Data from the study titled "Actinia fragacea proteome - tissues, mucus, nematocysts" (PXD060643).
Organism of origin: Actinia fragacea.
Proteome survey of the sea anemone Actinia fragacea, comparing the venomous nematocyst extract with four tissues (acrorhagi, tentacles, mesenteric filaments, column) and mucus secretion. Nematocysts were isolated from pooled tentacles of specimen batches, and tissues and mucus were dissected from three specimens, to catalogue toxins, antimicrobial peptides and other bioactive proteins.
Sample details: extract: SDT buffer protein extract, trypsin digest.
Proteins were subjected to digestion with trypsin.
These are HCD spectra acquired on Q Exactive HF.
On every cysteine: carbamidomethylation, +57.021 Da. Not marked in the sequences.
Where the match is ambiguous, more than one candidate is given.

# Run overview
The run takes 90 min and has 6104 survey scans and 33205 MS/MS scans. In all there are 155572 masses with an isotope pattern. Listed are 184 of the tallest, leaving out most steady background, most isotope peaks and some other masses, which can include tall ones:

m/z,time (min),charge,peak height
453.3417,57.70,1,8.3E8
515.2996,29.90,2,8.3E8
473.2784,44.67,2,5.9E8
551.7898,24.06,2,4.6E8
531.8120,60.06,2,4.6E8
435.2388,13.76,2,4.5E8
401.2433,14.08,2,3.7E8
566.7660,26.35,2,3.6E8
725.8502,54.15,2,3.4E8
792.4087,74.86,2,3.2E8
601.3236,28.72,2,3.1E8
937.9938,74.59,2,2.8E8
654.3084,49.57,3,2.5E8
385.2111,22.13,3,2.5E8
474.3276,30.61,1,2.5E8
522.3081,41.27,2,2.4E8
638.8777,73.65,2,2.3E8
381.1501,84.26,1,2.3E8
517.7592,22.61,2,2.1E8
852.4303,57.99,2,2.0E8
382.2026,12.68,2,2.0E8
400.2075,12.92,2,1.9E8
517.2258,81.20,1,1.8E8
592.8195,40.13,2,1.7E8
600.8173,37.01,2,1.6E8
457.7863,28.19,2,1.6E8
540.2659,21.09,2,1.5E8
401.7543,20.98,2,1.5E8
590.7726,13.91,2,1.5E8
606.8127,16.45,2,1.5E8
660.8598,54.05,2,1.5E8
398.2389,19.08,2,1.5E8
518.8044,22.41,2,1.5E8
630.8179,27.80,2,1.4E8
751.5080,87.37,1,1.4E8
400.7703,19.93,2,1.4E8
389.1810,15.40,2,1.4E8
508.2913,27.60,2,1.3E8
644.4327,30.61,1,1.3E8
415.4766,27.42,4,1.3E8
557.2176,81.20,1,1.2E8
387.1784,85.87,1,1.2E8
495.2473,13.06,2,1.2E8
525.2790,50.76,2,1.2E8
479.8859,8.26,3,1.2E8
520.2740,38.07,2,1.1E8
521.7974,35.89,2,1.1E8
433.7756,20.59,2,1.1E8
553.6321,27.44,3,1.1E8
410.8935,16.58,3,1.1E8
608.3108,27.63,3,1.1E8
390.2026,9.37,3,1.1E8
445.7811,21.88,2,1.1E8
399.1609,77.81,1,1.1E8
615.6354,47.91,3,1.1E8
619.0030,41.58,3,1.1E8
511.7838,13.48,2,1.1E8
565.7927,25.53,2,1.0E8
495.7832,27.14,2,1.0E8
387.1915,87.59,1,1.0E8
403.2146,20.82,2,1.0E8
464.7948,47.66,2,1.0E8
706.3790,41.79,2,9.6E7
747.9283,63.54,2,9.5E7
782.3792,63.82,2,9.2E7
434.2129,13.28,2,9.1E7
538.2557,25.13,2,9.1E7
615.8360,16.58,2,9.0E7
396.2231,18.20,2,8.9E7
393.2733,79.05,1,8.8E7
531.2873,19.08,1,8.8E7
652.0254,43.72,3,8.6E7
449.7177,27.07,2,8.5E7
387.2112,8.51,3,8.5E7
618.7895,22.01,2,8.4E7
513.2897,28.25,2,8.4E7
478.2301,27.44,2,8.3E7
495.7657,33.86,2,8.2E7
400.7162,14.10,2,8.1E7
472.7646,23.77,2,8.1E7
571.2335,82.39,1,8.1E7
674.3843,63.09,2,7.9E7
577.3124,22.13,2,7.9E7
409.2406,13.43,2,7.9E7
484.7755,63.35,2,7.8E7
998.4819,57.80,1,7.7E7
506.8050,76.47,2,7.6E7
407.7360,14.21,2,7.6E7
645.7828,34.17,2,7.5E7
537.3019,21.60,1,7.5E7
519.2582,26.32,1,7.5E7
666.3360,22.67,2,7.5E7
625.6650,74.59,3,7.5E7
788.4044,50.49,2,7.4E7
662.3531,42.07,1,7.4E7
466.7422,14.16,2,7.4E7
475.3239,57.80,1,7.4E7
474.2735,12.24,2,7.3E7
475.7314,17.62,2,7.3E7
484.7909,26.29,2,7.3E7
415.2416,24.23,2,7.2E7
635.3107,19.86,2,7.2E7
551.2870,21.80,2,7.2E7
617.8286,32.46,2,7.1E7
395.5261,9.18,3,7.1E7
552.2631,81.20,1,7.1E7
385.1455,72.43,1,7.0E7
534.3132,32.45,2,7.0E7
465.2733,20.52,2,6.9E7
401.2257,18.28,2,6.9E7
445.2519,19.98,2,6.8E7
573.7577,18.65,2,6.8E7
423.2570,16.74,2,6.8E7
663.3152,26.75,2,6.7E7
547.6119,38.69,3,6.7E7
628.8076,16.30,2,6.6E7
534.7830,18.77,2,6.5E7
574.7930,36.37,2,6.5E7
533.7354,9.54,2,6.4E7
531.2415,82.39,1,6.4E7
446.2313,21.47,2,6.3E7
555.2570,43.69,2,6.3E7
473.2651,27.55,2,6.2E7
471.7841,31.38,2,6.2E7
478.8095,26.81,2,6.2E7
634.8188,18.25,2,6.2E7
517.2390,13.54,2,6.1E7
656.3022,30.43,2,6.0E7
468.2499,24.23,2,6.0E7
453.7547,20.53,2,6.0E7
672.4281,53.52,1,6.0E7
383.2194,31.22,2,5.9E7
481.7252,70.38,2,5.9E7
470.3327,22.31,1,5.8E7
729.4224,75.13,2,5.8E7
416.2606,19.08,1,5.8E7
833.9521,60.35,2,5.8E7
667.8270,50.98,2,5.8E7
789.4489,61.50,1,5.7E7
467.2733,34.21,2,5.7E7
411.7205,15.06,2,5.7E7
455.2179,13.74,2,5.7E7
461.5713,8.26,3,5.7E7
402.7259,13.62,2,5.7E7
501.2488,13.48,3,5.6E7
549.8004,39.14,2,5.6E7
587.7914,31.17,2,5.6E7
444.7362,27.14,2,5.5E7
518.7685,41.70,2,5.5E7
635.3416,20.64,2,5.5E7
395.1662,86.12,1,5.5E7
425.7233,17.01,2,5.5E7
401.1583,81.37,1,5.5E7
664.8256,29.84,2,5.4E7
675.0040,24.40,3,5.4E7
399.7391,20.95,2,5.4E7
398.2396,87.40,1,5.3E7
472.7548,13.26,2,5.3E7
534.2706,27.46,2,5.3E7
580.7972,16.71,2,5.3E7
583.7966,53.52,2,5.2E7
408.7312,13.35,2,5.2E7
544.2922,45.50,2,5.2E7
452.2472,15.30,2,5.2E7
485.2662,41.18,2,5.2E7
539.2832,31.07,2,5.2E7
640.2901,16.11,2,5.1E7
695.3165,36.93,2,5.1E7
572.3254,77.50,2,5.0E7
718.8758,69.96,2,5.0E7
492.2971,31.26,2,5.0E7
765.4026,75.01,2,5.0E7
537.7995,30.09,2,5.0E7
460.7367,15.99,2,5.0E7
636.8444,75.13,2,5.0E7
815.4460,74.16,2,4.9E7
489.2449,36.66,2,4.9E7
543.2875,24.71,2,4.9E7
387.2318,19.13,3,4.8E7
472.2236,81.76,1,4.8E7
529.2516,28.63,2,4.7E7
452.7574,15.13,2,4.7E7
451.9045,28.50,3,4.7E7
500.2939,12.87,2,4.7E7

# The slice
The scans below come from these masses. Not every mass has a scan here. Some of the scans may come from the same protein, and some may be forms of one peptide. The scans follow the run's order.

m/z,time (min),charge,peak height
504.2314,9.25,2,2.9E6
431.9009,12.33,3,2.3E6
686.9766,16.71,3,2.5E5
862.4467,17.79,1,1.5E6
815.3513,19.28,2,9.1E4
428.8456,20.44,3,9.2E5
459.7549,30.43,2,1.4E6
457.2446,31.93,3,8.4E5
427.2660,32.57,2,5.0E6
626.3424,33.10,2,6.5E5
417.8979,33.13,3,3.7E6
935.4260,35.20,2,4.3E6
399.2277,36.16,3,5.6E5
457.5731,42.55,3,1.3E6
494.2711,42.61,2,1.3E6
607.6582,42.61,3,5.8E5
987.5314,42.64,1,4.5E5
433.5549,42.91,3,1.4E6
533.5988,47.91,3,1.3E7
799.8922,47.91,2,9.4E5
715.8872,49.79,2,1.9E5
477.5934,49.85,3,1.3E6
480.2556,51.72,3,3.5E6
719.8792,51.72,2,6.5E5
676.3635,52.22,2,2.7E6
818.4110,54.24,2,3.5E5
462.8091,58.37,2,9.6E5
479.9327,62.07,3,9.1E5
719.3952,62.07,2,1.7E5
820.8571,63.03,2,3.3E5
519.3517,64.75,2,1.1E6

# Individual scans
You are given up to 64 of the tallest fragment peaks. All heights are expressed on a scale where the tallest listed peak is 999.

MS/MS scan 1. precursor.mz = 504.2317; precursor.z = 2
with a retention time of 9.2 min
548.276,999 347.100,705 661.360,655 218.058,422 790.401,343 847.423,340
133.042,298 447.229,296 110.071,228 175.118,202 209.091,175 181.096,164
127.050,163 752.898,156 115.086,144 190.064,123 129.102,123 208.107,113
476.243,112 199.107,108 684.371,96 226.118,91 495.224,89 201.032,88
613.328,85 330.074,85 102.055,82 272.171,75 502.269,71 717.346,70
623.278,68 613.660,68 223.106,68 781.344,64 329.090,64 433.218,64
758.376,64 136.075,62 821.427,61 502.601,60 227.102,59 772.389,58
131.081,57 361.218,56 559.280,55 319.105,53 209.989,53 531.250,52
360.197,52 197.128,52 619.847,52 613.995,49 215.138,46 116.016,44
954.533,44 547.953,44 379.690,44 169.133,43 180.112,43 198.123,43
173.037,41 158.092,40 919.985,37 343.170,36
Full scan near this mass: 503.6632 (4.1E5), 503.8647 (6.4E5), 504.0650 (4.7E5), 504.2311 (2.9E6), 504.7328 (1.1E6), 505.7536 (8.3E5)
Peak identities:
Imm-E	102.055
a(1)	133.042
y(1)-NH3	158.092
y(1)	175.118
a(2)	190.064
internal IT-H2O	197.128
internal IT	215.138
b(2)	218.058
a(3)	319.105
b(3)-H2O	329.090
y(3)-NH3	343.170
b(3)	347.100
y(3)	360.197
y(4)	447.229
precursor-H2O^2	495.224
y(5)-NH3	531.250
y(5)	548.276
y(6)	661.360
y(7)-H2O	772.389
y(7)	790.401
y(8)	847.423
Top hit: CGEITSNAR
Match confidence: confident
Source protein: S-adenosylmethionine synthase (LOC116303936, A0A6P8IT70, Actinia tenebrosa)

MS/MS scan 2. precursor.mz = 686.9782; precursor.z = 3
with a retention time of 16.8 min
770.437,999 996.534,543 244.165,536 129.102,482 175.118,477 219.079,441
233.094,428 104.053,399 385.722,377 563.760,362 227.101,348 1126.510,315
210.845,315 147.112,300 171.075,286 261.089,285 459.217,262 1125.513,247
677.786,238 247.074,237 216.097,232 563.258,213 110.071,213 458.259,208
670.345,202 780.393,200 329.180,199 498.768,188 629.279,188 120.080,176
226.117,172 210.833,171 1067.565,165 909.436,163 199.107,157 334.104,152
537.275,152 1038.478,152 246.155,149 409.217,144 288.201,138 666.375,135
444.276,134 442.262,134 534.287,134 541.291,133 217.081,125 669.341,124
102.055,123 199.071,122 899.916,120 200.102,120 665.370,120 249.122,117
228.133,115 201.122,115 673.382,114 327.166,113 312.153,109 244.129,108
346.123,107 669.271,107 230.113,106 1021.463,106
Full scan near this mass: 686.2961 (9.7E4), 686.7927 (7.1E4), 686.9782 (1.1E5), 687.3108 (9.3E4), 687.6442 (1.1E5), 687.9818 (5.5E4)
Peak identities:
Imm-E	102.055
Imm-M	104.053
y(1)-H2O	129.102
y(1)	147.112
y(2)-NH3	201.122
internal SAA	230.113
a(2)	233.094
b(2)	261.089
internal SAAP	327.166
y(7)^2	385.722
y(9)^2	498.768
y(10)^2	534.287
y(6)	673.382
y(7)	770.437
y(17)^2	899.916
y(9)	996.534
y(10)	1067.565
Top hit: METNNDESAAPEPPKETAK
Match confidence: probable
Source protein: Heterogeneous nuclear ribonucleoprotein U-like protein 1 (LOC116303734, A0A6P8IS67, Actinia tenebrosa)

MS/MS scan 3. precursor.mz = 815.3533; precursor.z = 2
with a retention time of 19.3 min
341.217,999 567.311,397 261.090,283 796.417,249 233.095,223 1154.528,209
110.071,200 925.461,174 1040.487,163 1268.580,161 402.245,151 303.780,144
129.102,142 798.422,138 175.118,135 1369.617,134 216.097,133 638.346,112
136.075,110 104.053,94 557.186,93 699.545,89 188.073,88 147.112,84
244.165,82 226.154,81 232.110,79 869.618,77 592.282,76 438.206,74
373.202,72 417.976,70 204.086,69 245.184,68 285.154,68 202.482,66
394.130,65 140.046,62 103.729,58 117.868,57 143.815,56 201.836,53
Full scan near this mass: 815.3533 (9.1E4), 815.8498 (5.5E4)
Against scan 2, the neutral mass is about 429.22 Da lighter. The peaks in common include that scan's b(2) and y(1). Moved by the same mass: scan 2's y(6) to 244.165 (y(2) here), y(7) to 341.217 (y(3) here), y(9) to 567.311 (y(5) here), y(10) to 638.346 (y(6) here).
Peak identities:
Imm-M	104.053
y(1)-H2O	129.102
y(1)	147.112
internal TN	216.097
y(2)-H2O	226.154
a(2)	233.095
y(2)	244.165
b(2)	261.090
y(3)	341.217
y(5)	567.311
y(6)	638.346
y(8)	796.417
y(9)	925.461
y(10)	1040.487
y(11)	1154.528
y(12)	1268.580
y(13)	1369.617
Top hit: METNNDESAAPEPPK
Match confidence: confident
Source protein: Heterogeneous nuclear ribonucleoprotein U-like protein 1 (LOC116303734, A0A6P8IS67, Actinia tenebrosa)

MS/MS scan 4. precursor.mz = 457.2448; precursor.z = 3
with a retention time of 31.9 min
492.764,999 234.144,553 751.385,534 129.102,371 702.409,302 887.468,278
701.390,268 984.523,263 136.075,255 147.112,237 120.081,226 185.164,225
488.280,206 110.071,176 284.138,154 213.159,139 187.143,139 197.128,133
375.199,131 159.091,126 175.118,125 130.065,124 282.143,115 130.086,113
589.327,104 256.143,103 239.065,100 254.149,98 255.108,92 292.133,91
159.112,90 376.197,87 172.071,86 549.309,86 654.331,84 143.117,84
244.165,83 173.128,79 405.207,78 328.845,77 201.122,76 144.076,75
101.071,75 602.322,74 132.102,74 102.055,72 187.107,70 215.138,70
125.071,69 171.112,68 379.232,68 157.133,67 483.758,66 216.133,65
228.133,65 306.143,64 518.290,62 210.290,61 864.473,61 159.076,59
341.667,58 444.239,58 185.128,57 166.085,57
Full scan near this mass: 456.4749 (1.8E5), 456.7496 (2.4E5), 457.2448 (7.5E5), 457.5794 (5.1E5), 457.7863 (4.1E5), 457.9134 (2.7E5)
Peak identities:
y(1)-H2O	129.102
y(1)-NH3	130.086
a(2)	144.076
y(1)	147.112
internal GT	159.076
Imm-W	159.091
y(3)-H2O^2	166.085
b(2)	172.071
internal TL-CO	187.143
internal TL-H2O	197.128
internal TL	215.138
y(2)-H2O	216.133
y(2)	234.144
b(3)-H2O	255.108
internal PW-CO	256.143
internal PW	284.138
y(7)^2	444.239
y(8)-H2O^2	483.758
y(8)^2	492.764
y(9)^2	549.309
y(5)	602.322
y(6)	701.390
internal PWVRPD	751.385
y(7)	887.468
y(8)	984.523
Top hit: NGTLPWVRPDSK
Match confidence: confident
Source protein: S-adenosylmethionine synthase (LOC116303936, A0A6P8IT70, Actinia tenebrosa)

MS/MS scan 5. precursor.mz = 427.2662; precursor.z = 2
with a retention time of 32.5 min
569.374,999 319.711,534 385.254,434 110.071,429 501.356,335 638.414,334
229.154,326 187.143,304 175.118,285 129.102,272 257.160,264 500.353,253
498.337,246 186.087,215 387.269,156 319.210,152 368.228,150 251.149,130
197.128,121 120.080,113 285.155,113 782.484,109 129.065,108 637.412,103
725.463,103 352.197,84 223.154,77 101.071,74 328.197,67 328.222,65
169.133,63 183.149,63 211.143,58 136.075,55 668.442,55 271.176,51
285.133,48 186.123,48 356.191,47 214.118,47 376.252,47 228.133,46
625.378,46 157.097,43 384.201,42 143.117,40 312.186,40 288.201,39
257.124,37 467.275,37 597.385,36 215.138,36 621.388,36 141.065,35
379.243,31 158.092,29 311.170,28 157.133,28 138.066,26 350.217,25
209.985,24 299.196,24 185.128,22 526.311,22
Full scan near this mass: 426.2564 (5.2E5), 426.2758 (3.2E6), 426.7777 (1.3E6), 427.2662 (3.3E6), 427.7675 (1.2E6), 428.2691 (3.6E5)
Peak identities:
a(2)	101.071
b(2)	129.065
a(3)	158.092
y(1)	175.118
b(3)	186.087
internal GGV	214.118
internal GVA	228.133
a(4)	257.160
y(2)-NH3	271.176
b(4)	285.155
y(2)	288.201
a(5)	328.197
b(5)	356.191
y(3)-NH3	368.228
y(3)	385.254
y(4)	498.337
y(5)	569.374
y(6)	668.442
y(7)	725.463
y(8)	782.484
Top hit: AGGVAIPLR
Match confidence: confident
Source protein: S-adenosylmethionine synthase (LOC116303936, A0A6P8IT70, Actinia tenebrosa)

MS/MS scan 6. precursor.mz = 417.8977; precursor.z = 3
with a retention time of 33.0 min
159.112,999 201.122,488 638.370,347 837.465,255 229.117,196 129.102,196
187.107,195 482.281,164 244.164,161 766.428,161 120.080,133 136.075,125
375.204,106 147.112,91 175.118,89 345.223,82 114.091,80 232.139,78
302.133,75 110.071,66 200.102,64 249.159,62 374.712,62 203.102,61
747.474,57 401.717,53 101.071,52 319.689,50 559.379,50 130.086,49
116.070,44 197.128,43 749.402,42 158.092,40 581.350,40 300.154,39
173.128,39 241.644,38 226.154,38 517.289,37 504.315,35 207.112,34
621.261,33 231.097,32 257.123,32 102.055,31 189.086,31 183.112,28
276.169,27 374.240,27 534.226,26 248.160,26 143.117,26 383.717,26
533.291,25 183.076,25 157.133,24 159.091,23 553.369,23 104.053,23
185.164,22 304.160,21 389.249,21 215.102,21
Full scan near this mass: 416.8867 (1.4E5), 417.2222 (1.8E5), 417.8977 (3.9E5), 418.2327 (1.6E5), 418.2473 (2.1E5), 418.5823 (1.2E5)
Peak identities:
Imm-Q	101.071
Imm-H	110.071
y(1)-NH3	158.092
a(2)	159.112
y(1)	175.118
b(2)	187.107
internal AQ	200.102
internal DI-CO	201.122
internal VD	215.102
internal DI	229.117
y(2)	232.139
y(4)^2	241.644
internal AQG	257.123
internal DIA	300.154
b(3)	302.133
y(6)^2	319.689
y(3)	345.223
y(7)-NH3^2	375.204
y(7)^2	383.717
y(4)	482.281
y(10)^2	533.291
y(5)	581.350
y(6)	638.370
y(7)-NH3	749.402
y(7)	766.428
y(8)	837.465
Top hit: SVDIAQGVHLGR
Match confidence: confident
Source protein: S-adenosylmethionine synthase (LOC116303936, A0A6P8IT70, Actinia tenebrosa)

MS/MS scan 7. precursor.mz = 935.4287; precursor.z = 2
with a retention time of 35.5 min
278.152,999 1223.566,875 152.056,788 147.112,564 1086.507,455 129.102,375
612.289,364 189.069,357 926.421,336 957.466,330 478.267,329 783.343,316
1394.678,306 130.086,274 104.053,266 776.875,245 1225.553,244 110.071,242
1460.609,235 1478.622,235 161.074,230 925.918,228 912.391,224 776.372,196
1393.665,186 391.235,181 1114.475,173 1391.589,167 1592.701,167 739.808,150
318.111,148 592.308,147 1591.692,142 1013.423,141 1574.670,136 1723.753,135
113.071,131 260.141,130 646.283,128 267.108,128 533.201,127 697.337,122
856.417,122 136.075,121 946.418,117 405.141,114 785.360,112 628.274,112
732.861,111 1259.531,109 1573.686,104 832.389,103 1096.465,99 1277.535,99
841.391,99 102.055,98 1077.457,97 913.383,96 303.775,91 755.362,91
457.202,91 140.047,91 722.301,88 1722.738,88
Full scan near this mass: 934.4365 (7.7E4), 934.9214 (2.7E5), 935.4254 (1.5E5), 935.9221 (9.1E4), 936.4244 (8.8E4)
Peak identities: no ion series assigned
Top hit: no confident match

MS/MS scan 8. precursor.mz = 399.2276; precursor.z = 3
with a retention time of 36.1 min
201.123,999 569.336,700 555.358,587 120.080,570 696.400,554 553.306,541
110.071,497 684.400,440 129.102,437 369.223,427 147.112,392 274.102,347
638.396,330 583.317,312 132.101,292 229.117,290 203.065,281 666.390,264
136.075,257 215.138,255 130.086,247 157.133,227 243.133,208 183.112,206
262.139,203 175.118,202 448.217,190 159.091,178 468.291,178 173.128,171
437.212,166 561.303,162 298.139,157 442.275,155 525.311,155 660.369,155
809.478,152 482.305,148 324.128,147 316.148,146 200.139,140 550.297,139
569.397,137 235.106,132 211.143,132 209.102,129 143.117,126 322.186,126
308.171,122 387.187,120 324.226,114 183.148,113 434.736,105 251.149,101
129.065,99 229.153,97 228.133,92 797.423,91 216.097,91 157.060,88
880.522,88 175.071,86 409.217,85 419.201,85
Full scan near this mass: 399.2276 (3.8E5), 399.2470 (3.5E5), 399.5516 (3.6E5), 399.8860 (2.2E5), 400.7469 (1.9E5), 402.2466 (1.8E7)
Peak identities:
Imm-H	110.071
y(1)-H2O	129.102
y(1)-NH3	130.086
y(1)	147.112
a(2)	173.128
b(2)-H2O	183.112
b(2)	201.123
internal SDA	274.102
b(3)-H2O	298.139
b(3)	316.148
internal AHL	322.186
internal DAH	324.128
b(4)	387.187
internal LDAH	437.212
y(4)	468.291
y(5)	583.317
y(6)	696.400
y(7)	809.478
y(8)	880.522
Top hit: ISDAILDAHLK
Match confidence: confident
Source protein: S-adenosylmethionine synthase (LOC116303936, A0A6P8IT70, Actinia tenebrosa)

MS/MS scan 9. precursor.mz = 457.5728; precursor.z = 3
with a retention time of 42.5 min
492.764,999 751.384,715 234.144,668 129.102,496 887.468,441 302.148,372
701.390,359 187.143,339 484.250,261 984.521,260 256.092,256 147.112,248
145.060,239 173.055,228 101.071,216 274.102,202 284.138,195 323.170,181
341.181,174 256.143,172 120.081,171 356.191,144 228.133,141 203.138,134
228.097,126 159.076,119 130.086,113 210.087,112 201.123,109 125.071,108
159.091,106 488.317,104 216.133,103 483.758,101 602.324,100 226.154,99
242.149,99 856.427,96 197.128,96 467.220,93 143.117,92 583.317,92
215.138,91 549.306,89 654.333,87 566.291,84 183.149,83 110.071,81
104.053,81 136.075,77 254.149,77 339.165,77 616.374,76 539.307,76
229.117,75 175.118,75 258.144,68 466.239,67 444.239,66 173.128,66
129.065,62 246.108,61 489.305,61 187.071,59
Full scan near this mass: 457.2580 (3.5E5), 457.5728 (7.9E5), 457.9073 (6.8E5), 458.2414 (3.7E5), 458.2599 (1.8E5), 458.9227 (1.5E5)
Against scan 4, the neutral mass is about 0.98 Da heavier. The peaks in common include scan 4's y(2), y(5), y(6), y(7), y(7)^2, y(8), y(8)^2 and y(9)^2. Moved by the same mass: that scan's b(2) to 173.055.
Peak identities:
y(1)-H2O	129.102
y(1)-NH3	130.086
a(2)	145.060
y(1)	147.112
internal GT	159.076
Imm-W	159.091
b(2)	173.055
internal TL-CO	187.143
internal TL-H2O	197.128
internal TL	215.138
y(2)-H2O	216.133
y(2)	234.144
a(3)	246.108
b(3)-H2O	256.092
internal PW-CO	256.143
b(3)	274.102
internal PW	284.138
y(7)^2	444.239
y(8)-H2O^2	483.758
y(8)^2	492.764
internal PWVR	539.307
y(9)^2	549.306
y(5)	602.324
y(6)	701.390
internal PWVRPD	751.384
y(7)	887.468
y(8)	984.521
Top hit: N(+0.98)GTLPWVRPDSK
Match confidence: confident
Source protein: S-adenosylmethionine synthase (LOC116303936, A0A6P8IT70, Actinia tenebrosa)

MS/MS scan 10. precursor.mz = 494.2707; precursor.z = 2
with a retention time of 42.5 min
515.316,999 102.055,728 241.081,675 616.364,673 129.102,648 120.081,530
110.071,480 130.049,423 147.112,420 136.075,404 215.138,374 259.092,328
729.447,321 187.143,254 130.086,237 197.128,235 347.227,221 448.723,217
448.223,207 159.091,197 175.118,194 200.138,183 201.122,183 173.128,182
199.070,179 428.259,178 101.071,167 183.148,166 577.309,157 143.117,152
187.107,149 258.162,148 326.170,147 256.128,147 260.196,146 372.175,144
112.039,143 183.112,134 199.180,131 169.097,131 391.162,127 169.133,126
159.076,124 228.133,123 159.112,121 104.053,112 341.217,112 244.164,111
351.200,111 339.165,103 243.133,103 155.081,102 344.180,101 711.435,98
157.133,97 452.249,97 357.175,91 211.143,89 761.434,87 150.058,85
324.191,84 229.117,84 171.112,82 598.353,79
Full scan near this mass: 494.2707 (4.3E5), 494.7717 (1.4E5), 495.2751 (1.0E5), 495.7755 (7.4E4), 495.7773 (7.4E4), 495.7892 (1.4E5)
Peak identities:
a(1)	102.055
y(1)-H2O	129.102
b(1)	130.049
y(1)-NH3	130.086
y(1)	147.112
internal AS	159.076
internal PA	169.097
internal LT-CO	187.143
internal LT-H2O	197.128
y(4)-NH3^2	201.122
internal LT	215.138
b(2)-H2O	241.081
internal EL	243.133
internal PAS	256.128
y(5)^2	258.162
b(2)	259.092
y(2)	260.196
a(3)	344.180
y(3)	347.227
internal TPAS	357.175
b(3)	372.175
y(5)	515.316
y(6)-H2O	598.353
y(6)	616.364
y(7)-H2O	711.435
y(7)	729.447
Top hit: (+42.01)-SELTPASIK
Match confidence: confident
Source protein: Heterogeneous nuclear ribonucleoprotein U-like protein 1 (LOC116303734, A0A6P8IS67, Actinia tenebrosa)

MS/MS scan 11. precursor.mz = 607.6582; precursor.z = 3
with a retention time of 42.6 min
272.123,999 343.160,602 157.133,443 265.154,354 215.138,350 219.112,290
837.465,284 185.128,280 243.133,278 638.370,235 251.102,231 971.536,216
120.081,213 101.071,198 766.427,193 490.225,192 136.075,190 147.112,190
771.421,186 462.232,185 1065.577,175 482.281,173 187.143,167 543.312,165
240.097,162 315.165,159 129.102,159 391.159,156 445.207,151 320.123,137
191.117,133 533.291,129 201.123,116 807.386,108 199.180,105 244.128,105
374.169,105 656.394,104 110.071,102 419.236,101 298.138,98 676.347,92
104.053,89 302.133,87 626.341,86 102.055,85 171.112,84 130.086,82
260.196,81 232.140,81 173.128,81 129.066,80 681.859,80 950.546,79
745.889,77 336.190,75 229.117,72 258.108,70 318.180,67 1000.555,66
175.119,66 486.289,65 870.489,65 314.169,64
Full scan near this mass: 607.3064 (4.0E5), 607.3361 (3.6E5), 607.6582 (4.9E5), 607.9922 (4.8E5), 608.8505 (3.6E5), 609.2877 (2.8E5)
Relative to scan 6, the neutral mass is about 569.28 Da heavier. Shared peaks include scan 6's y(1), y(2), y(4), y(6), y(7), y(8) and y(10)^2.
Peak identities:
Imm-Q	101.071
Imm-E	102.055
Imm-H	110.071
a(2)	157.133
y(1)	175.119
b(2)	185.128
y(2)	232.140
internal SVD	302.133
b(3)	314.169
internal QSV	315.165
y(8)^2	419.236
y(4)	482.281
y(10)^2	533.291
y(12)^2	626.341
y(6)	638.370
y(13)-NH3^2	681.859
y(14)-NH3^2	745.889
y(7)	766.427
y(8)	837.465
y(9)	950.546
y(10)	1065.577
Top hit: ALEQQSVDIAQGVHLGR
Match confidence: confident
Source protein: S-adenosylmethionine synthase (LOC116303936, A0A6P8IT70, Actinia tenebrosa)

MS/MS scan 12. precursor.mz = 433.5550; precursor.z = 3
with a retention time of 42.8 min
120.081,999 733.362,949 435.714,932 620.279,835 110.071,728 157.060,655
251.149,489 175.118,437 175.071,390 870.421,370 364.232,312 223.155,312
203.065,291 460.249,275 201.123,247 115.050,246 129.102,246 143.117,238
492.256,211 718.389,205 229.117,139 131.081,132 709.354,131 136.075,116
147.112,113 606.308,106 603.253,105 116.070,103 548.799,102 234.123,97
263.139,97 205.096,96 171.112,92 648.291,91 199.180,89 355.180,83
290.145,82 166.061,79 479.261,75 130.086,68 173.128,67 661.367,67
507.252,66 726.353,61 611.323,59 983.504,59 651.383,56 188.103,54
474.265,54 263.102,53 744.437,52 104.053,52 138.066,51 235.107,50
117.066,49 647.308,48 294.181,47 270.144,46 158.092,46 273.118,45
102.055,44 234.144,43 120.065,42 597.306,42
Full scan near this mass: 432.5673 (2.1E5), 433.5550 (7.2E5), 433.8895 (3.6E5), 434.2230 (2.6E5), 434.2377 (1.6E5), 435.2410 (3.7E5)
Peak identities:
Imm-H	110.071
internal GI-CO	143.117
y(1)-NH3	158.092
internal GI	171.112
a(2)	175.071
y(1)	175.118
internal DL-CO	201.123
b(2)	203.065
internal LH-CO	223.155
internal DL	229.117
internal LH	251.149
y(2)-NH3	273.118
y(2)	290.145
internal LLH	364.232
y(7)^2	435.714
y(4)	460.249
internal DLLH	479.261
y(8)^2	492.256
y(9)^2	548.799
y(10)-H2O^2	597.306
y(5)-NH3	603.253
y(10)^2	606.308
y(5)	620.279
b(6)-H2O	661.367
y(6)	733.362
y(7)	870.421
y(8)	983.504
Top hit: SDLLHICGIDR
Match confidence: confident
Source protein: Dynamin-related protein DNM1-like (LOC116298052, A0A6P8I472, Actinia tenebrosa)

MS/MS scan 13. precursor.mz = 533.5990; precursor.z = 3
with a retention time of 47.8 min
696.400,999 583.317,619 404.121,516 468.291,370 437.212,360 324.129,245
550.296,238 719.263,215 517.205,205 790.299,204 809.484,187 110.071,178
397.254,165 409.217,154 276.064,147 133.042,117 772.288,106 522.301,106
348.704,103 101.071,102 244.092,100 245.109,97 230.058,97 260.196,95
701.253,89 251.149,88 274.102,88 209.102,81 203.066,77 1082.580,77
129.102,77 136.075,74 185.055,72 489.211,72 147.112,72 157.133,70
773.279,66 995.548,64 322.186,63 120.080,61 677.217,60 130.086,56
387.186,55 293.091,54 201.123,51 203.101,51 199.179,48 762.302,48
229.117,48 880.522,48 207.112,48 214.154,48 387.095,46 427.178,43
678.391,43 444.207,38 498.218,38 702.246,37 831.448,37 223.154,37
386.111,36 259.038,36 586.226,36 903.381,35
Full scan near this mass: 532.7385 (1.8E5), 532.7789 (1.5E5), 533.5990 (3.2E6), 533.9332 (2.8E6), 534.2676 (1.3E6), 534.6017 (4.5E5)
Relative to scan 8, the neutral mass is about 403.11 Da heavier. The peaks in common include scan 8's y(1), y(4), y(5), y(6), y(7) and y(8). Shifted by that mass: scan 8's b(3) to 719.263 (b(6) here), b(4) to 790.299 (b(7) here).
Peak identities:
Imm-Q	101.071
Imm-H	110.071
y(1)-H2O	129.102
y(1)-NH3	130.086
a(1)	133.042
y(1)	147.112
internal SD-H2O	185.055
internal IS	201.123
internal SD	203.066
internal AH	209.102
internal HL-CO	223.154
internal LD	229.117
internal DQ	244.092
internal HL	251.149
y(2)	260.196
internal SDA	274.102
b(2)	276.064
internal AHL	322.186
internal DAH	324.129
y(6)^2	348.704
b(3)-H2O	386.111
b(3)-NH3	387.095
internal ISDA	387.186
y(3)	397.254
b(3)	404.121
internal LDAH	437.212
internal DQIS	444.207
y(4)	468.291
a(4)	489.211
b(4)	517.205
y(5)	583.317
b(5)-H2O	586.226
y(6)-H2O	678.391
y(6)	696.400
b(6)-H2O	701.253
b(6)	719.263
a(7)	762.302
b(7)-H2O	772.288
b(7)-NH3	773.279
b(7)	790.299
y(7)	809.484
y(8)	880.522
b(8)	903.381
y(9)	995.548
y(10)	1082.580
Top hit: CDQISDAILDAHLK
Match confidence: confident
Source protein: S-adenosylmethionine synthase (LOC116303936, A0A6P8IT70, Actinia tenebrosa)

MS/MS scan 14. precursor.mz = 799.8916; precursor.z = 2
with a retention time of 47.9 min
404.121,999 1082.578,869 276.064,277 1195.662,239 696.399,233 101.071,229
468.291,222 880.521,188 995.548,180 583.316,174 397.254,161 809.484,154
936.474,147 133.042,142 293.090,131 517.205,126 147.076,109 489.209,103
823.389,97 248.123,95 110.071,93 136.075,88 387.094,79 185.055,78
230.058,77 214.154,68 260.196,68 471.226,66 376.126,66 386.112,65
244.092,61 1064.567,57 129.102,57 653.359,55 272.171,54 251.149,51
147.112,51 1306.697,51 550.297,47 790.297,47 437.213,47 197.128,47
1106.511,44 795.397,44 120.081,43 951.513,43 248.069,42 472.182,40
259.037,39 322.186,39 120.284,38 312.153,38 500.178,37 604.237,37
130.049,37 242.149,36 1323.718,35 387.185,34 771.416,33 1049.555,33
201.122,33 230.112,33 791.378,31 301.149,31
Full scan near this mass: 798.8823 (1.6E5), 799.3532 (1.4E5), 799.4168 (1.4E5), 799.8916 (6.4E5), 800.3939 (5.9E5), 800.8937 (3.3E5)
The same neutral mass as scan 13, at another charge and at about the same time. Recurring here: scan 13's y(3), y(4), y(5), y(6), y(7), y(8), y(9) and y(10).
Peak identities:
Imm-Q	101.071
Imm-H	110.071
y(1)-H2O	129.102
a(1)	133.042
y(1)	147.112
internal IS	201.122
internal QI-CO	214.154
internal QI	242.149
internal DQ	244.092
a(2)	248.069
internal HL	251.149
y(2)	260.196
b(2)	276.064
internal AHL	322.186
a(3)	376.126
b(3)-H2O	386.112
b(3)-NH3	387.094
internal ISDA	387.185
y(3)	397.254
b(3)	404.121
internal LDAH	437.213
y(4)	468.291
a(4)	489.209
b(4)-NH3	500.178
b(4)	517.205
y(5)	583.316
b(5)	604.237
y(12)-H2O^2	653.359
y(6)	696.399
b(7)	790.297
precursor-NH3^2	791.378
y(7)	809.484
y(8)	880.521
y(9)	995.548
y(10)-H2O	1064.567
y(10)	1082.578
y(11)	1195.662
y(12)-NH3	1306.697
y(12)	1323.718
Top hit: CDQISDAILDAHLK
Match confidence: confident
Source protein: S-adenosylmethionine synthase (LOC116303936, A0A6P8IT70, Actinia tenebrosa)

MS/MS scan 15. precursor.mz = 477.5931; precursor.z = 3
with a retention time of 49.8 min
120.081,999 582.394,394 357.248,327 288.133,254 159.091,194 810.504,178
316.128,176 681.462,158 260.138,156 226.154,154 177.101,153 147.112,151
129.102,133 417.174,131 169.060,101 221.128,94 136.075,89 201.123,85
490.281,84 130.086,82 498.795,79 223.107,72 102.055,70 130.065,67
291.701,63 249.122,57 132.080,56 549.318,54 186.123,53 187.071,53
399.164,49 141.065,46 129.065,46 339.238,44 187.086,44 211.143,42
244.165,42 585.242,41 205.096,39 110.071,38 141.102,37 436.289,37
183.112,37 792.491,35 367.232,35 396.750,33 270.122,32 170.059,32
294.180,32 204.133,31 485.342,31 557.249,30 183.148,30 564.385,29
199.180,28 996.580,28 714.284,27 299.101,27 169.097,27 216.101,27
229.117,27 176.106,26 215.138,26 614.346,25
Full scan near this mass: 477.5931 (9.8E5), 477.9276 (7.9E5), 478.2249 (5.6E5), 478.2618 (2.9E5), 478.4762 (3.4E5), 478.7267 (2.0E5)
Peak identities:
a(1)	102.055
Imm-F	120.081
y(1)-H2O	129.102
y(1)-NH3	130.086
y(1)	147.112
Imm-W	159.091
b(2)-H2O	169.060
internal GF-CO	177.101
internal PL-CO	183.148
b(2)	187.071
internal EV-CO	201.123
internal GF	205.096
internal PL	211.143
internal FT-CO	221.128
internal PK	226.154
internal EV	229.117
internal FT	249.122
internal TW-CO	260.138
internal TW-H2O	270.122
internal TW	288.133
y(5)^2	291.701
b(3)-H2O	316.128
y(3)-H2O	339.238
y(3)	357.248
y(7)-H2O^2	396.750
b(4)-H2O	417.174
internal PKPL	436.289
y(4)	485.342
y(8)-NH3^2	490.281
y(8)^2	498.795
y(9)^2	549.318
y(5)	582.394
y(6)	681.462
y(7)-H2O	792.491
y(7)	810.504
y(8)	996.580
Top hit: EGFTWEVPKPLK
Match confidence: confident
Source protein: S-adenosylmethionine synthase (LOC116303936, A0A6P8IT70, Actinia tenebrosa)

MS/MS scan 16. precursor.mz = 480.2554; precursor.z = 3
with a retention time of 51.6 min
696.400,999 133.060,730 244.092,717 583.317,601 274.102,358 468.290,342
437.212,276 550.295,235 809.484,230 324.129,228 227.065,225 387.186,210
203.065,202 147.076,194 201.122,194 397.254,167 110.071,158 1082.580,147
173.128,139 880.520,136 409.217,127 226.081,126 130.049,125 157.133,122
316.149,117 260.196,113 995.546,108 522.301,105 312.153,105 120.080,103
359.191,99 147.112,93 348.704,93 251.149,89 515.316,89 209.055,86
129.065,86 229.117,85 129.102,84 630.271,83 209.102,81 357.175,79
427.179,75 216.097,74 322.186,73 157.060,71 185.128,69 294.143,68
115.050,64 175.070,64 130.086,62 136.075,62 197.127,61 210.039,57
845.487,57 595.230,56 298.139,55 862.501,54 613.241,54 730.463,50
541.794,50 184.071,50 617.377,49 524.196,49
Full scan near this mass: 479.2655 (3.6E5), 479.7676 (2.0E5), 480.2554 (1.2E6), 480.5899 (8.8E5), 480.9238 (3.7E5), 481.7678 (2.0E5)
Against scan 14, this peptide measures about 160.02 Da lighter. Shared peaks include scan 14's y(3), y(4), y(5), y(6), y(7), y(8), y(9) and y(10). Shifted by that mass: that scan's b(3) to 244.092 (b(2) here), b(4) to 357.175 (b(3) here), b(7) to 630.271 (b(6) here).
Peak identities:
Imm-H	110.071
y(1)-H2O	129.102
y(1)-NH3	130.086
y(1)	147.112
internal AI-CO	157.133
internal IS-CO	173.128
internal SD-CO	175.070
internal AI	185.128
internal IS	201.122
internal SD	203.065
internal AH	209.102
a(2)	216.097
b(2)-H2O	226.081
b(2)-NH3	227.065
internal LD	229.117
b(2)	244.092
internal HL	251.149
y(2)	260.196
internal SDA	274.102
internal ISD-H2O	298.139
internal ISD	316.149
internal AHL	322.186
internal DAH	324.129
y(6)^2	348.704
b(3)	357.175
internal ISDA	387.186
y(3)	397.254
b(4)-NH3	427.179
internal LDAH	437.212
y(4)	468.290
y(10)^2	541.794
y(5)	583.317
b(6)-NH3	613.241
b(6)	630.271
y(6)	696.400
y(7)	809.484
y(8)	880.520
y(9)	995.546
y(10)	1082.580
Top hit: DQISDAILDAHLK
Match confidence: confident
Source protein: S-adenosylmethionine synthase (LOC116303936, A0A6P8IT70, Actinia tenebrosa)

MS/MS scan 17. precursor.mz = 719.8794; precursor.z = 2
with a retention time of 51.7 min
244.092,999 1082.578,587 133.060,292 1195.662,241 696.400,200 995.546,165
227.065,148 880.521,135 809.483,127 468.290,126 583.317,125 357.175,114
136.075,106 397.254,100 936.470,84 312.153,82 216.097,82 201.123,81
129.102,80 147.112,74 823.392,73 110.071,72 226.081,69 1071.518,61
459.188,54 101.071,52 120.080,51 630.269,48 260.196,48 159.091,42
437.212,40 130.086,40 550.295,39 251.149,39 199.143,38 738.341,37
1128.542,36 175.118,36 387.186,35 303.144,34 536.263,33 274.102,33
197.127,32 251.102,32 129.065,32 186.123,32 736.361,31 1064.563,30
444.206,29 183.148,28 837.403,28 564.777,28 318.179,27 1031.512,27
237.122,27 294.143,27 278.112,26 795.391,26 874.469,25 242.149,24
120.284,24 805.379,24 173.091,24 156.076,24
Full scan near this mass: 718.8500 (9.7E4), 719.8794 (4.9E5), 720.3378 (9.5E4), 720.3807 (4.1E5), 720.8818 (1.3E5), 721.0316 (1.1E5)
Same neutral mass as scan 16, in a different charge state and at about the same time. Shared peaks include scan 16's y(3), y(4), y(5), y(6), y(7), y(8), y(9) and y(10).
Peak identities:
Imm-Q	101.071
Imm-H	110.071
y(1)-H2O	129.102
y(1)-NH3	130.086
y(1)	147.112
internal IS	201.123
a(2)	216.097
b(2)-H2O	226.081
b(2)-NH3	227.065
internal QI	242.149
b(2)	244.092
internal HL	251.149
y(2)	260.196
internal SDA	274.102
b(3)	357.175
internal ISDA	387.186
y(3)	397.254
internal LDAH	437.212
b(4)	444.206
y(4)	468.290
y(5)	583.317
b(6)	630.269
y(6)	696.400
y(7)	809.483
y(8)	880.521
y(9)	995.546
y(10)-H2O	1064.563
y(10)	1082.578
y(11)	1195.662
Top hit: DQISDAILDAHLK
Match confidence: confident
Source protein: S-adenosylmethionine synthase (LOC116303936, A0A6P8IT70, Actinia tenebrosa)

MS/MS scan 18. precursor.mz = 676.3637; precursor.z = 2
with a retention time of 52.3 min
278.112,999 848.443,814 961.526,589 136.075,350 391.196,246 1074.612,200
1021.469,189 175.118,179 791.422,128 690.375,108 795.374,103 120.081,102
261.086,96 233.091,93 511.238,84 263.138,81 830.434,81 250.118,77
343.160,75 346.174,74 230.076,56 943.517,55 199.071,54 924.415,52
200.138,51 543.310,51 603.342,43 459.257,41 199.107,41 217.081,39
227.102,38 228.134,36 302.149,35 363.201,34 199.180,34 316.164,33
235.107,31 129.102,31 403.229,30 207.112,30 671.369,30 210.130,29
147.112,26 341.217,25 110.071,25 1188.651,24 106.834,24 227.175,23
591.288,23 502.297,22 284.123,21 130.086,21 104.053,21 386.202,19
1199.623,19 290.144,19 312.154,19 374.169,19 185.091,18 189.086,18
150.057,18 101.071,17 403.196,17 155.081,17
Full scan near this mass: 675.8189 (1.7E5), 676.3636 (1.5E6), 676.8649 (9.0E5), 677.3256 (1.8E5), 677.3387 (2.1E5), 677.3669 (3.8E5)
Peak identities:
Imm-Y	136.075
y(1)	175.118
internal TS	189.086
internal IL-CO	199.180
internal NI-CO	200.138
internal IL	227.175
internal NI	228.134
a(2)	250.118
b(2)-NH3	261.086
b(2)	278.112
y(2)	290.144
internal NIL	341.217
a(3)	363.201
b(3)-NH3	374.169
y(3)-NH3	386.202
b(3)	391.196
y(3)	403.229
y(4)	502.297
y(5)	603.342
y(6)	690.375
y(7)	791.422
y(8)-H2O	830.434
y(8)	848.443
y(9)-H2O	943.517
y(9)	961.526
y(10)	1074.612
y(11)	1188.651
Top hit: YNILGTSTVLDR
Match confidence: confident
Source protein: Heterogeneous nuclear ribonucleoprotein U-like protein 1 (LOC116303734, A0A6P8IS67, Actinia tenebrosa)

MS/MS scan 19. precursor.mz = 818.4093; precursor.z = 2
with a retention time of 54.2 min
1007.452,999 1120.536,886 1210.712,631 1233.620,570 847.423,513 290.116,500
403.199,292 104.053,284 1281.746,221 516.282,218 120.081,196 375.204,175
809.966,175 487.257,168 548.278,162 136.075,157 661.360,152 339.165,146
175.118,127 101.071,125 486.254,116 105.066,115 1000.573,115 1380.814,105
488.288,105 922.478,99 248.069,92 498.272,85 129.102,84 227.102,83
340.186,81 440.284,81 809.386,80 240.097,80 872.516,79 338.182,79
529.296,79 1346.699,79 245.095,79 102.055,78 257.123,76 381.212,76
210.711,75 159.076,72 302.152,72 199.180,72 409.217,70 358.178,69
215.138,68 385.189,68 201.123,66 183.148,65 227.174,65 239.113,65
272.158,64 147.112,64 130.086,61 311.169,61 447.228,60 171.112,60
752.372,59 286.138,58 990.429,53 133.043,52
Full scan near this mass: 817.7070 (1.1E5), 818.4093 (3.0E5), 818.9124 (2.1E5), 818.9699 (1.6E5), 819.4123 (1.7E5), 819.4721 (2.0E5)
Compared with scan 1, this peptide measures about 628.36 Da heavier. The peaks in common include scan 1's y(1), y(4), y(5), y(6) and y(8).
Peak identities:
Imm-E	102.055
Imm-M	104.053
Imm-C(cam)	133.043
b(2)	159.076
y(1)	175.118
internal IL-CO	199.180
internal IT	215.138
internal IL	227.174
b(3)	290.116
internal GMI	302.152
a(4)	375.204
b(4)-H2O	385.189
b(4)	403.199
y(4)	447.228
a(5)	488.288
b(5)-H2O	498.272
b(5)	516.282
y(5)	548.278
y(6)	661.360
y(8)	847.423
y(9)-NH3	990.429
y(9)	1007.452
y(10)	1120.536
y(11)	1233.620
y(12)	1346.699
Top hit: TGMILLCGEITSNAR
Match confidence: confident
Source protein: S-adenosylmethionine synthase (LOC116303936, A0A6P8IT70, Actinia tenebrosa)
Likely also present: QQVAPLQATEVAIIR (2+, m/z 818.97): b(2) 257.123, y(8) 872.516, y(9) 1000.573, y(11) 1210.712, y(12) 1281.746, y(13) 1380.814

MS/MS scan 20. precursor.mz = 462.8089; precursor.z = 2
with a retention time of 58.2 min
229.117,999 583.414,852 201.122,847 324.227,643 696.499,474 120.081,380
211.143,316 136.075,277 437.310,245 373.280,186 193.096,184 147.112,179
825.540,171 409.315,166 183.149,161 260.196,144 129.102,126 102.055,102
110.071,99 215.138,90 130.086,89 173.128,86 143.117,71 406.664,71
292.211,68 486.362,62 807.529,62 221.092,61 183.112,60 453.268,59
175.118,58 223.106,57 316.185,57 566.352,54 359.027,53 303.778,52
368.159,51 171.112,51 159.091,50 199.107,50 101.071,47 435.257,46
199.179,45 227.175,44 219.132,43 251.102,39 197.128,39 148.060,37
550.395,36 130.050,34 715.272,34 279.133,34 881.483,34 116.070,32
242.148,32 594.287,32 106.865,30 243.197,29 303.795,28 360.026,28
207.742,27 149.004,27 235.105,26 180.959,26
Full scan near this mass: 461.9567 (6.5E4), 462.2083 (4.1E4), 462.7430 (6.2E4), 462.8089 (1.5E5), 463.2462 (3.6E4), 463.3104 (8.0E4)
Peak identities:
Imm-E	102.055
y(1)-H2O	129.102
y(1)-NH3	130.086
y(1)	147.112
internal IP-CO	183.149
internal LL-CO	199.179
a(2)	201.122
internal IP	211.143
internal LL	227.175
b(2)	229.117
y(2)	260.196
y(5)^2	292.211
internal IPL	324.227
y(3)	373.280
internal IPLL	437.310
internal EIPL	453.268
y(4)	486.362
y(5)	583.414
y(6)	696.499
y(7)-H2O	807.529
y(7)	825.540
Top hit: VEIPLLIK
Match confidence: confident
Source protein: Dynamin-related protein DNM1-like (LOC116298052, A0A6P8I472, Actinia tenebrosa)

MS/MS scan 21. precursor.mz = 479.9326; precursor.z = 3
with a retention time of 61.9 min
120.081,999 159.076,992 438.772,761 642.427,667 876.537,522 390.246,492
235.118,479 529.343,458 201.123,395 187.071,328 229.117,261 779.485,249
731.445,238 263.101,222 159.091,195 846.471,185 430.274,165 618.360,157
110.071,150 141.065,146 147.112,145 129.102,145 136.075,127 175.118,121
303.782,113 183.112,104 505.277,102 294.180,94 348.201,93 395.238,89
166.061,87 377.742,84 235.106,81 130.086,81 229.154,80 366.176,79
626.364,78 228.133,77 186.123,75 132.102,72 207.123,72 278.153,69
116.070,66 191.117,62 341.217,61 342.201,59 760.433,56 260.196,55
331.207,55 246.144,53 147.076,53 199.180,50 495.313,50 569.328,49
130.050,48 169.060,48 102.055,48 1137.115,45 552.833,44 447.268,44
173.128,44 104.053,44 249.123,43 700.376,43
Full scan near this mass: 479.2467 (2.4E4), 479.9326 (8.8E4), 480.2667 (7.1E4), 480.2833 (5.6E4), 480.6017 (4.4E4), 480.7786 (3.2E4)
Peak identities:
Imm-H	110.071
Imm-F	120.081
a(2)	159.076
b(2)-H2O	169.060
y(1)	175.118
b(2)	187.071
internal DI-CO	201.123
internal PH-CO	207.123
internal DI	229.117
internal FD-CO	235.106
internal PH	235.118
internal FD	263.101
y(3)	331.207
internal IPH	348.201
y(7)^2	390.246
y(4)	430.274
y(8)^2	438.772
internal PHLV	447.268
y(9)^2	495.313
y(5)	529.343
y(10)^2	552.833
y(11)^2	626.364
y(6)	642.427
y(7)	779.485
y(8)	876.537
Top hit: DAFDIPHLVVVGR
Match confidence: confident
Source protein: Dynamin-related protein DNM1-like (LOC116298052, A0A6P8I472, Actinia tenebrosa)

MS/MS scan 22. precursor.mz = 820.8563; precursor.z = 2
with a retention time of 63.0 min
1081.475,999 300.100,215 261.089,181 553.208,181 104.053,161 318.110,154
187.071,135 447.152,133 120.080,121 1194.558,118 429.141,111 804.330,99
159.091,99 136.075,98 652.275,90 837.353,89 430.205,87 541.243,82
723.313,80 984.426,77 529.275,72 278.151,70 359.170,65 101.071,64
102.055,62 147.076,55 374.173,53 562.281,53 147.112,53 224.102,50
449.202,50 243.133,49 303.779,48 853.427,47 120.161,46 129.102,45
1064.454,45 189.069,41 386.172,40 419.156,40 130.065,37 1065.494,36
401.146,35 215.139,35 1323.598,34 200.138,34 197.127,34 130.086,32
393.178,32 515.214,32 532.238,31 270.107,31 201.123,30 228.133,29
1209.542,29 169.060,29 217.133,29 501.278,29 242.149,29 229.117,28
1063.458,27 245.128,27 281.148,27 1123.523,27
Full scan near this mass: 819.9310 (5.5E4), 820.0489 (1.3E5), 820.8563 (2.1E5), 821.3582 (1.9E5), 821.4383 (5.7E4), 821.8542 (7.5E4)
Peak identities:
a(1)	102.055
Imm-M	104.053
Imm-F	120.080
y(1)-H2O	129.102
y(1)-NH3	130.086
y(1)	147.112
b(2)-H2O	169.060
b(2)	187.071
internal GM	189.069
internal EL-CO	215.139
internal PF-CO	217.133
internal EL	243.133
internal PF	245.128
internal ME	261.089
y(2)	278.151
b(3)-H2O	300.100
b(3)	318.110
internal PFN	359.170
internal MEL	374.173
y(3)	393.178
a(4)	419.156
b(4)-H2O	429.141
internal PFNA	430.205
b(4)	447.152
internal PFNAV	529.275
y(9)-H2O^2	532.238
y(9)^2	541.243
y(4)	553.208
y(5)	652.275
y(6)	723.313
y(7)	837.353
y(8)	984.426
y(9)-H2O	1063.458
y(9)-NH3	1064.454
y(9)	1081.475
y(10)	1194.558
y(11)	1323.598
Top hit: EGMELPFNAVCDMK
Match confidence: confident
Source protein: Heterogeneous nuclear ribonucleoprotein U-like protein 1 (LOC116303734, A0A6P8IS67, Actinia tenebrosa)

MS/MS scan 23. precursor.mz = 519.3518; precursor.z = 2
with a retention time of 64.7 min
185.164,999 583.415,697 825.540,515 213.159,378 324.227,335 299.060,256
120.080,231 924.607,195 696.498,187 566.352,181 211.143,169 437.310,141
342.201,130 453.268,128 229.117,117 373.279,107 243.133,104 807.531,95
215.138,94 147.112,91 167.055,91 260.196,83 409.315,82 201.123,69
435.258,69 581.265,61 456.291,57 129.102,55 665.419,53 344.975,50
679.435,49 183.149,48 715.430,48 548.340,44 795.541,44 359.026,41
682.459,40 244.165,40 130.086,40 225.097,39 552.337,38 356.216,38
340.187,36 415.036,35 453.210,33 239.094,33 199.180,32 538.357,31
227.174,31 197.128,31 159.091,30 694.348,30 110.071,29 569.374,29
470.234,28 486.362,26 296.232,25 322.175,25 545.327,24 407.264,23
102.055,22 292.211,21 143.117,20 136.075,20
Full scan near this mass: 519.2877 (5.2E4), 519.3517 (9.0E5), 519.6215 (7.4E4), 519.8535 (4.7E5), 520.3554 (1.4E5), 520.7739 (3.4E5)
Against scan 20, this peptide measures about 113.09 Da heavier. Shared peaks include that scan's y(1), y(2), y(3), y(4), y(5), y(5)^2, y(6) and y(7). Shifted by that mass: that scan's b(2) to 342.201 (b(3) here).
Peak identities:
Imm-E	102.055
y(1)-H2O	129.102
y(1)-NH3	130.086
y(1)	147.112
internal IP-CO	183.149
a(2)	185.164
internal LL-CO	199.180
internal VE-CO	201.123
internal IP	211.143
b(2)	213.159
internal EI-CO	215.138
internal LL	227.174
internal VE	229.117
internal EI	243.133
y(2)	260.196
y(5)^2	292.211
internal EIP-H2O	322.175
internal IPL	324.227
internal EIP	340.187
b(3)	342.201
y(3)	373.279
internal IPLL	437.310
internal EIPL	453.268
y(4)	486.362
b(5)	552.337
y(5)	583.415
b(6)	665.419
y(6)	696.498
y(7)-H2O	807.531
y(7)	825.540
y(8)	924.607
Top hit: IVEIPLLIK
Match confidence: confident
Source protein: Dynamin-related protein DNM1-like (LOC116298052, A0A6P8I472, Actinia tenebrosa)

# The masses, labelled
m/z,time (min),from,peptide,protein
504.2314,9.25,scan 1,CGEITSNAR,S-adenosylmethionine synthase (A0A6P8IT70)
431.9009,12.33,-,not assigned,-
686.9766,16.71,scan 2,METNNDESAAPEPPKETAK,Heterogeneous nuclear ribonucleoprotein U-like protein 1 (A0A6P8IS67)
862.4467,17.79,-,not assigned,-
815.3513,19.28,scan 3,METNNDESAAPEPPK,Heterogeneous nuclear ribonucleoprotein U-like protein 1 (A0A6P8IS67)
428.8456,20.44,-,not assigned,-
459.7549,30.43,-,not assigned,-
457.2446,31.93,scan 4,NGTLPWVRPDSK,S-adenosylmethionine synthase (A0A6P8IT70)
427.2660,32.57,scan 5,AGGVAIPLR,S-adenosylmethionine synthase (A0A6P8IT70)
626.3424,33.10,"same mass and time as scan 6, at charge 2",SVDIAQGVHLGR,S-adenosylmethionine synthase (A0A6P8IT70)
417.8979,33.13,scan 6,SVDIAQGVHLGR,S-adenosylmethionine synthase (A0A6P8IT70)
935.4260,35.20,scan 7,not assigned,-
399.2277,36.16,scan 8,ISDAILDAHLK,S-adenosylmethionine synthase (A0A6P8IT70)
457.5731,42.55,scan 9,N(+0.98)GTLPWVRPDSK,S-adenosylmethionine synthase (A0A6P8IT70)
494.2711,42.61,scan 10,(+42.01)-SELTPASIK,Heterogeneous nuclear ribonucleoprotein U-like protein 1 (A0A6P8IS67)
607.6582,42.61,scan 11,ALEQQSVDIAQGVHLGR,S-adenosylmethionine synthase (A0A6P8IT70)
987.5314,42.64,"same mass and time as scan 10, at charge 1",(+42.01)-SELTPASIK,Heterogeneous nuclear ribonucleoprotein U-like protein 1 (A0A6P8IS67)
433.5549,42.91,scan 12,SDLLHICGIDR,Dynamin-related protein DNM1-like (A0A6P8I472)
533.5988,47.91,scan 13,CDQISDAILDAHLK,S-adenosylmethionine synthase (A0A6P8IT70)
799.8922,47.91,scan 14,CDQISDAILDAHLK,S-adenosylmethionine synthase (A0A6P8IT70)
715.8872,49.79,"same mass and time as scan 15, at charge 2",EGFTWEVPKPLK,S-adenosylmethionine synthase (A0A6P8IT70)
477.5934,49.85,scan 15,EGFTWEVPKPLK,S-adenosylmethionine synthase (A0A6P8IT70)
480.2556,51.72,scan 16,DQISDAILDAHLK,S-adenosylmethionine synthase (A0A6P8IT70)
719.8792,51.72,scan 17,DQISDAILDAHLK,S-adenosylmethionine synthase (A0A6P8IT70)
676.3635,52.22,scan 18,YNILGTSTVLDR,Heterogeneous nuclear ribonucleoprotein U-like protein 1 (A0A6P8IS67)
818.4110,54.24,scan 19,TGMILLCGEITSNAR,S-adenosylmethionine synthase (A0A6P8IT70)
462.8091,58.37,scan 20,VEIPLLIK,Dynamin-related protein DNM1-like (A0A6P8I472)
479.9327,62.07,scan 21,DAFDIPHLVVVGR,Dynamin-related protein DNM1-like (A0A6P8I472)
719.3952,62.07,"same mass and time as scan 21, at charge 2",DAFDIPHLVVVGR,Dynamin-related protein DNM1-like (A0A6P8I472)
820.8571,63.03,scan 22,EGMELPFNAVCDMK,Heterogeneous nuclear ribonucleoprotein U-like protein 1 (A0A6P8IS67)
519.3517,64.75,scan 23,IVEIPLLIK,Dynamin-related protein DNM1-like (A0A6P8I472)

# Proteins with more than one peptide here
- Scans 1, 4, 5, 6, 8, 9, 11, 13, 14, 15, 16, 17 and 19: 10 peptides of S-adenosylmethionine synthase (LOC116303936, A0A6P8IT70, Actinia tenebrosa). These scans cover residues 27-40, 55-69, 102-118, 163-174, 184-192 and 375-386 of its 387 residues.
- Scans 2, 3, 10, 18 and 22: 5 peptides of Heterogeneous nuclear ribonucleoprotein U-like protein 1 (LOC116303734, A0A6P8IS67, Actinia tenebrosa). These scans cover residues 2-10, 121-139, 448-459 and 545-558 of its 842 residues.
- Scans 12, 20, 21 and 23: 4 peptides of Dynamin-related protein DNM1-like (LOC116298052, A0A6P8I472, Actinia tenebrosa). These scans cover residues 40-52, 295-305 and 319-327 of its 708 residues.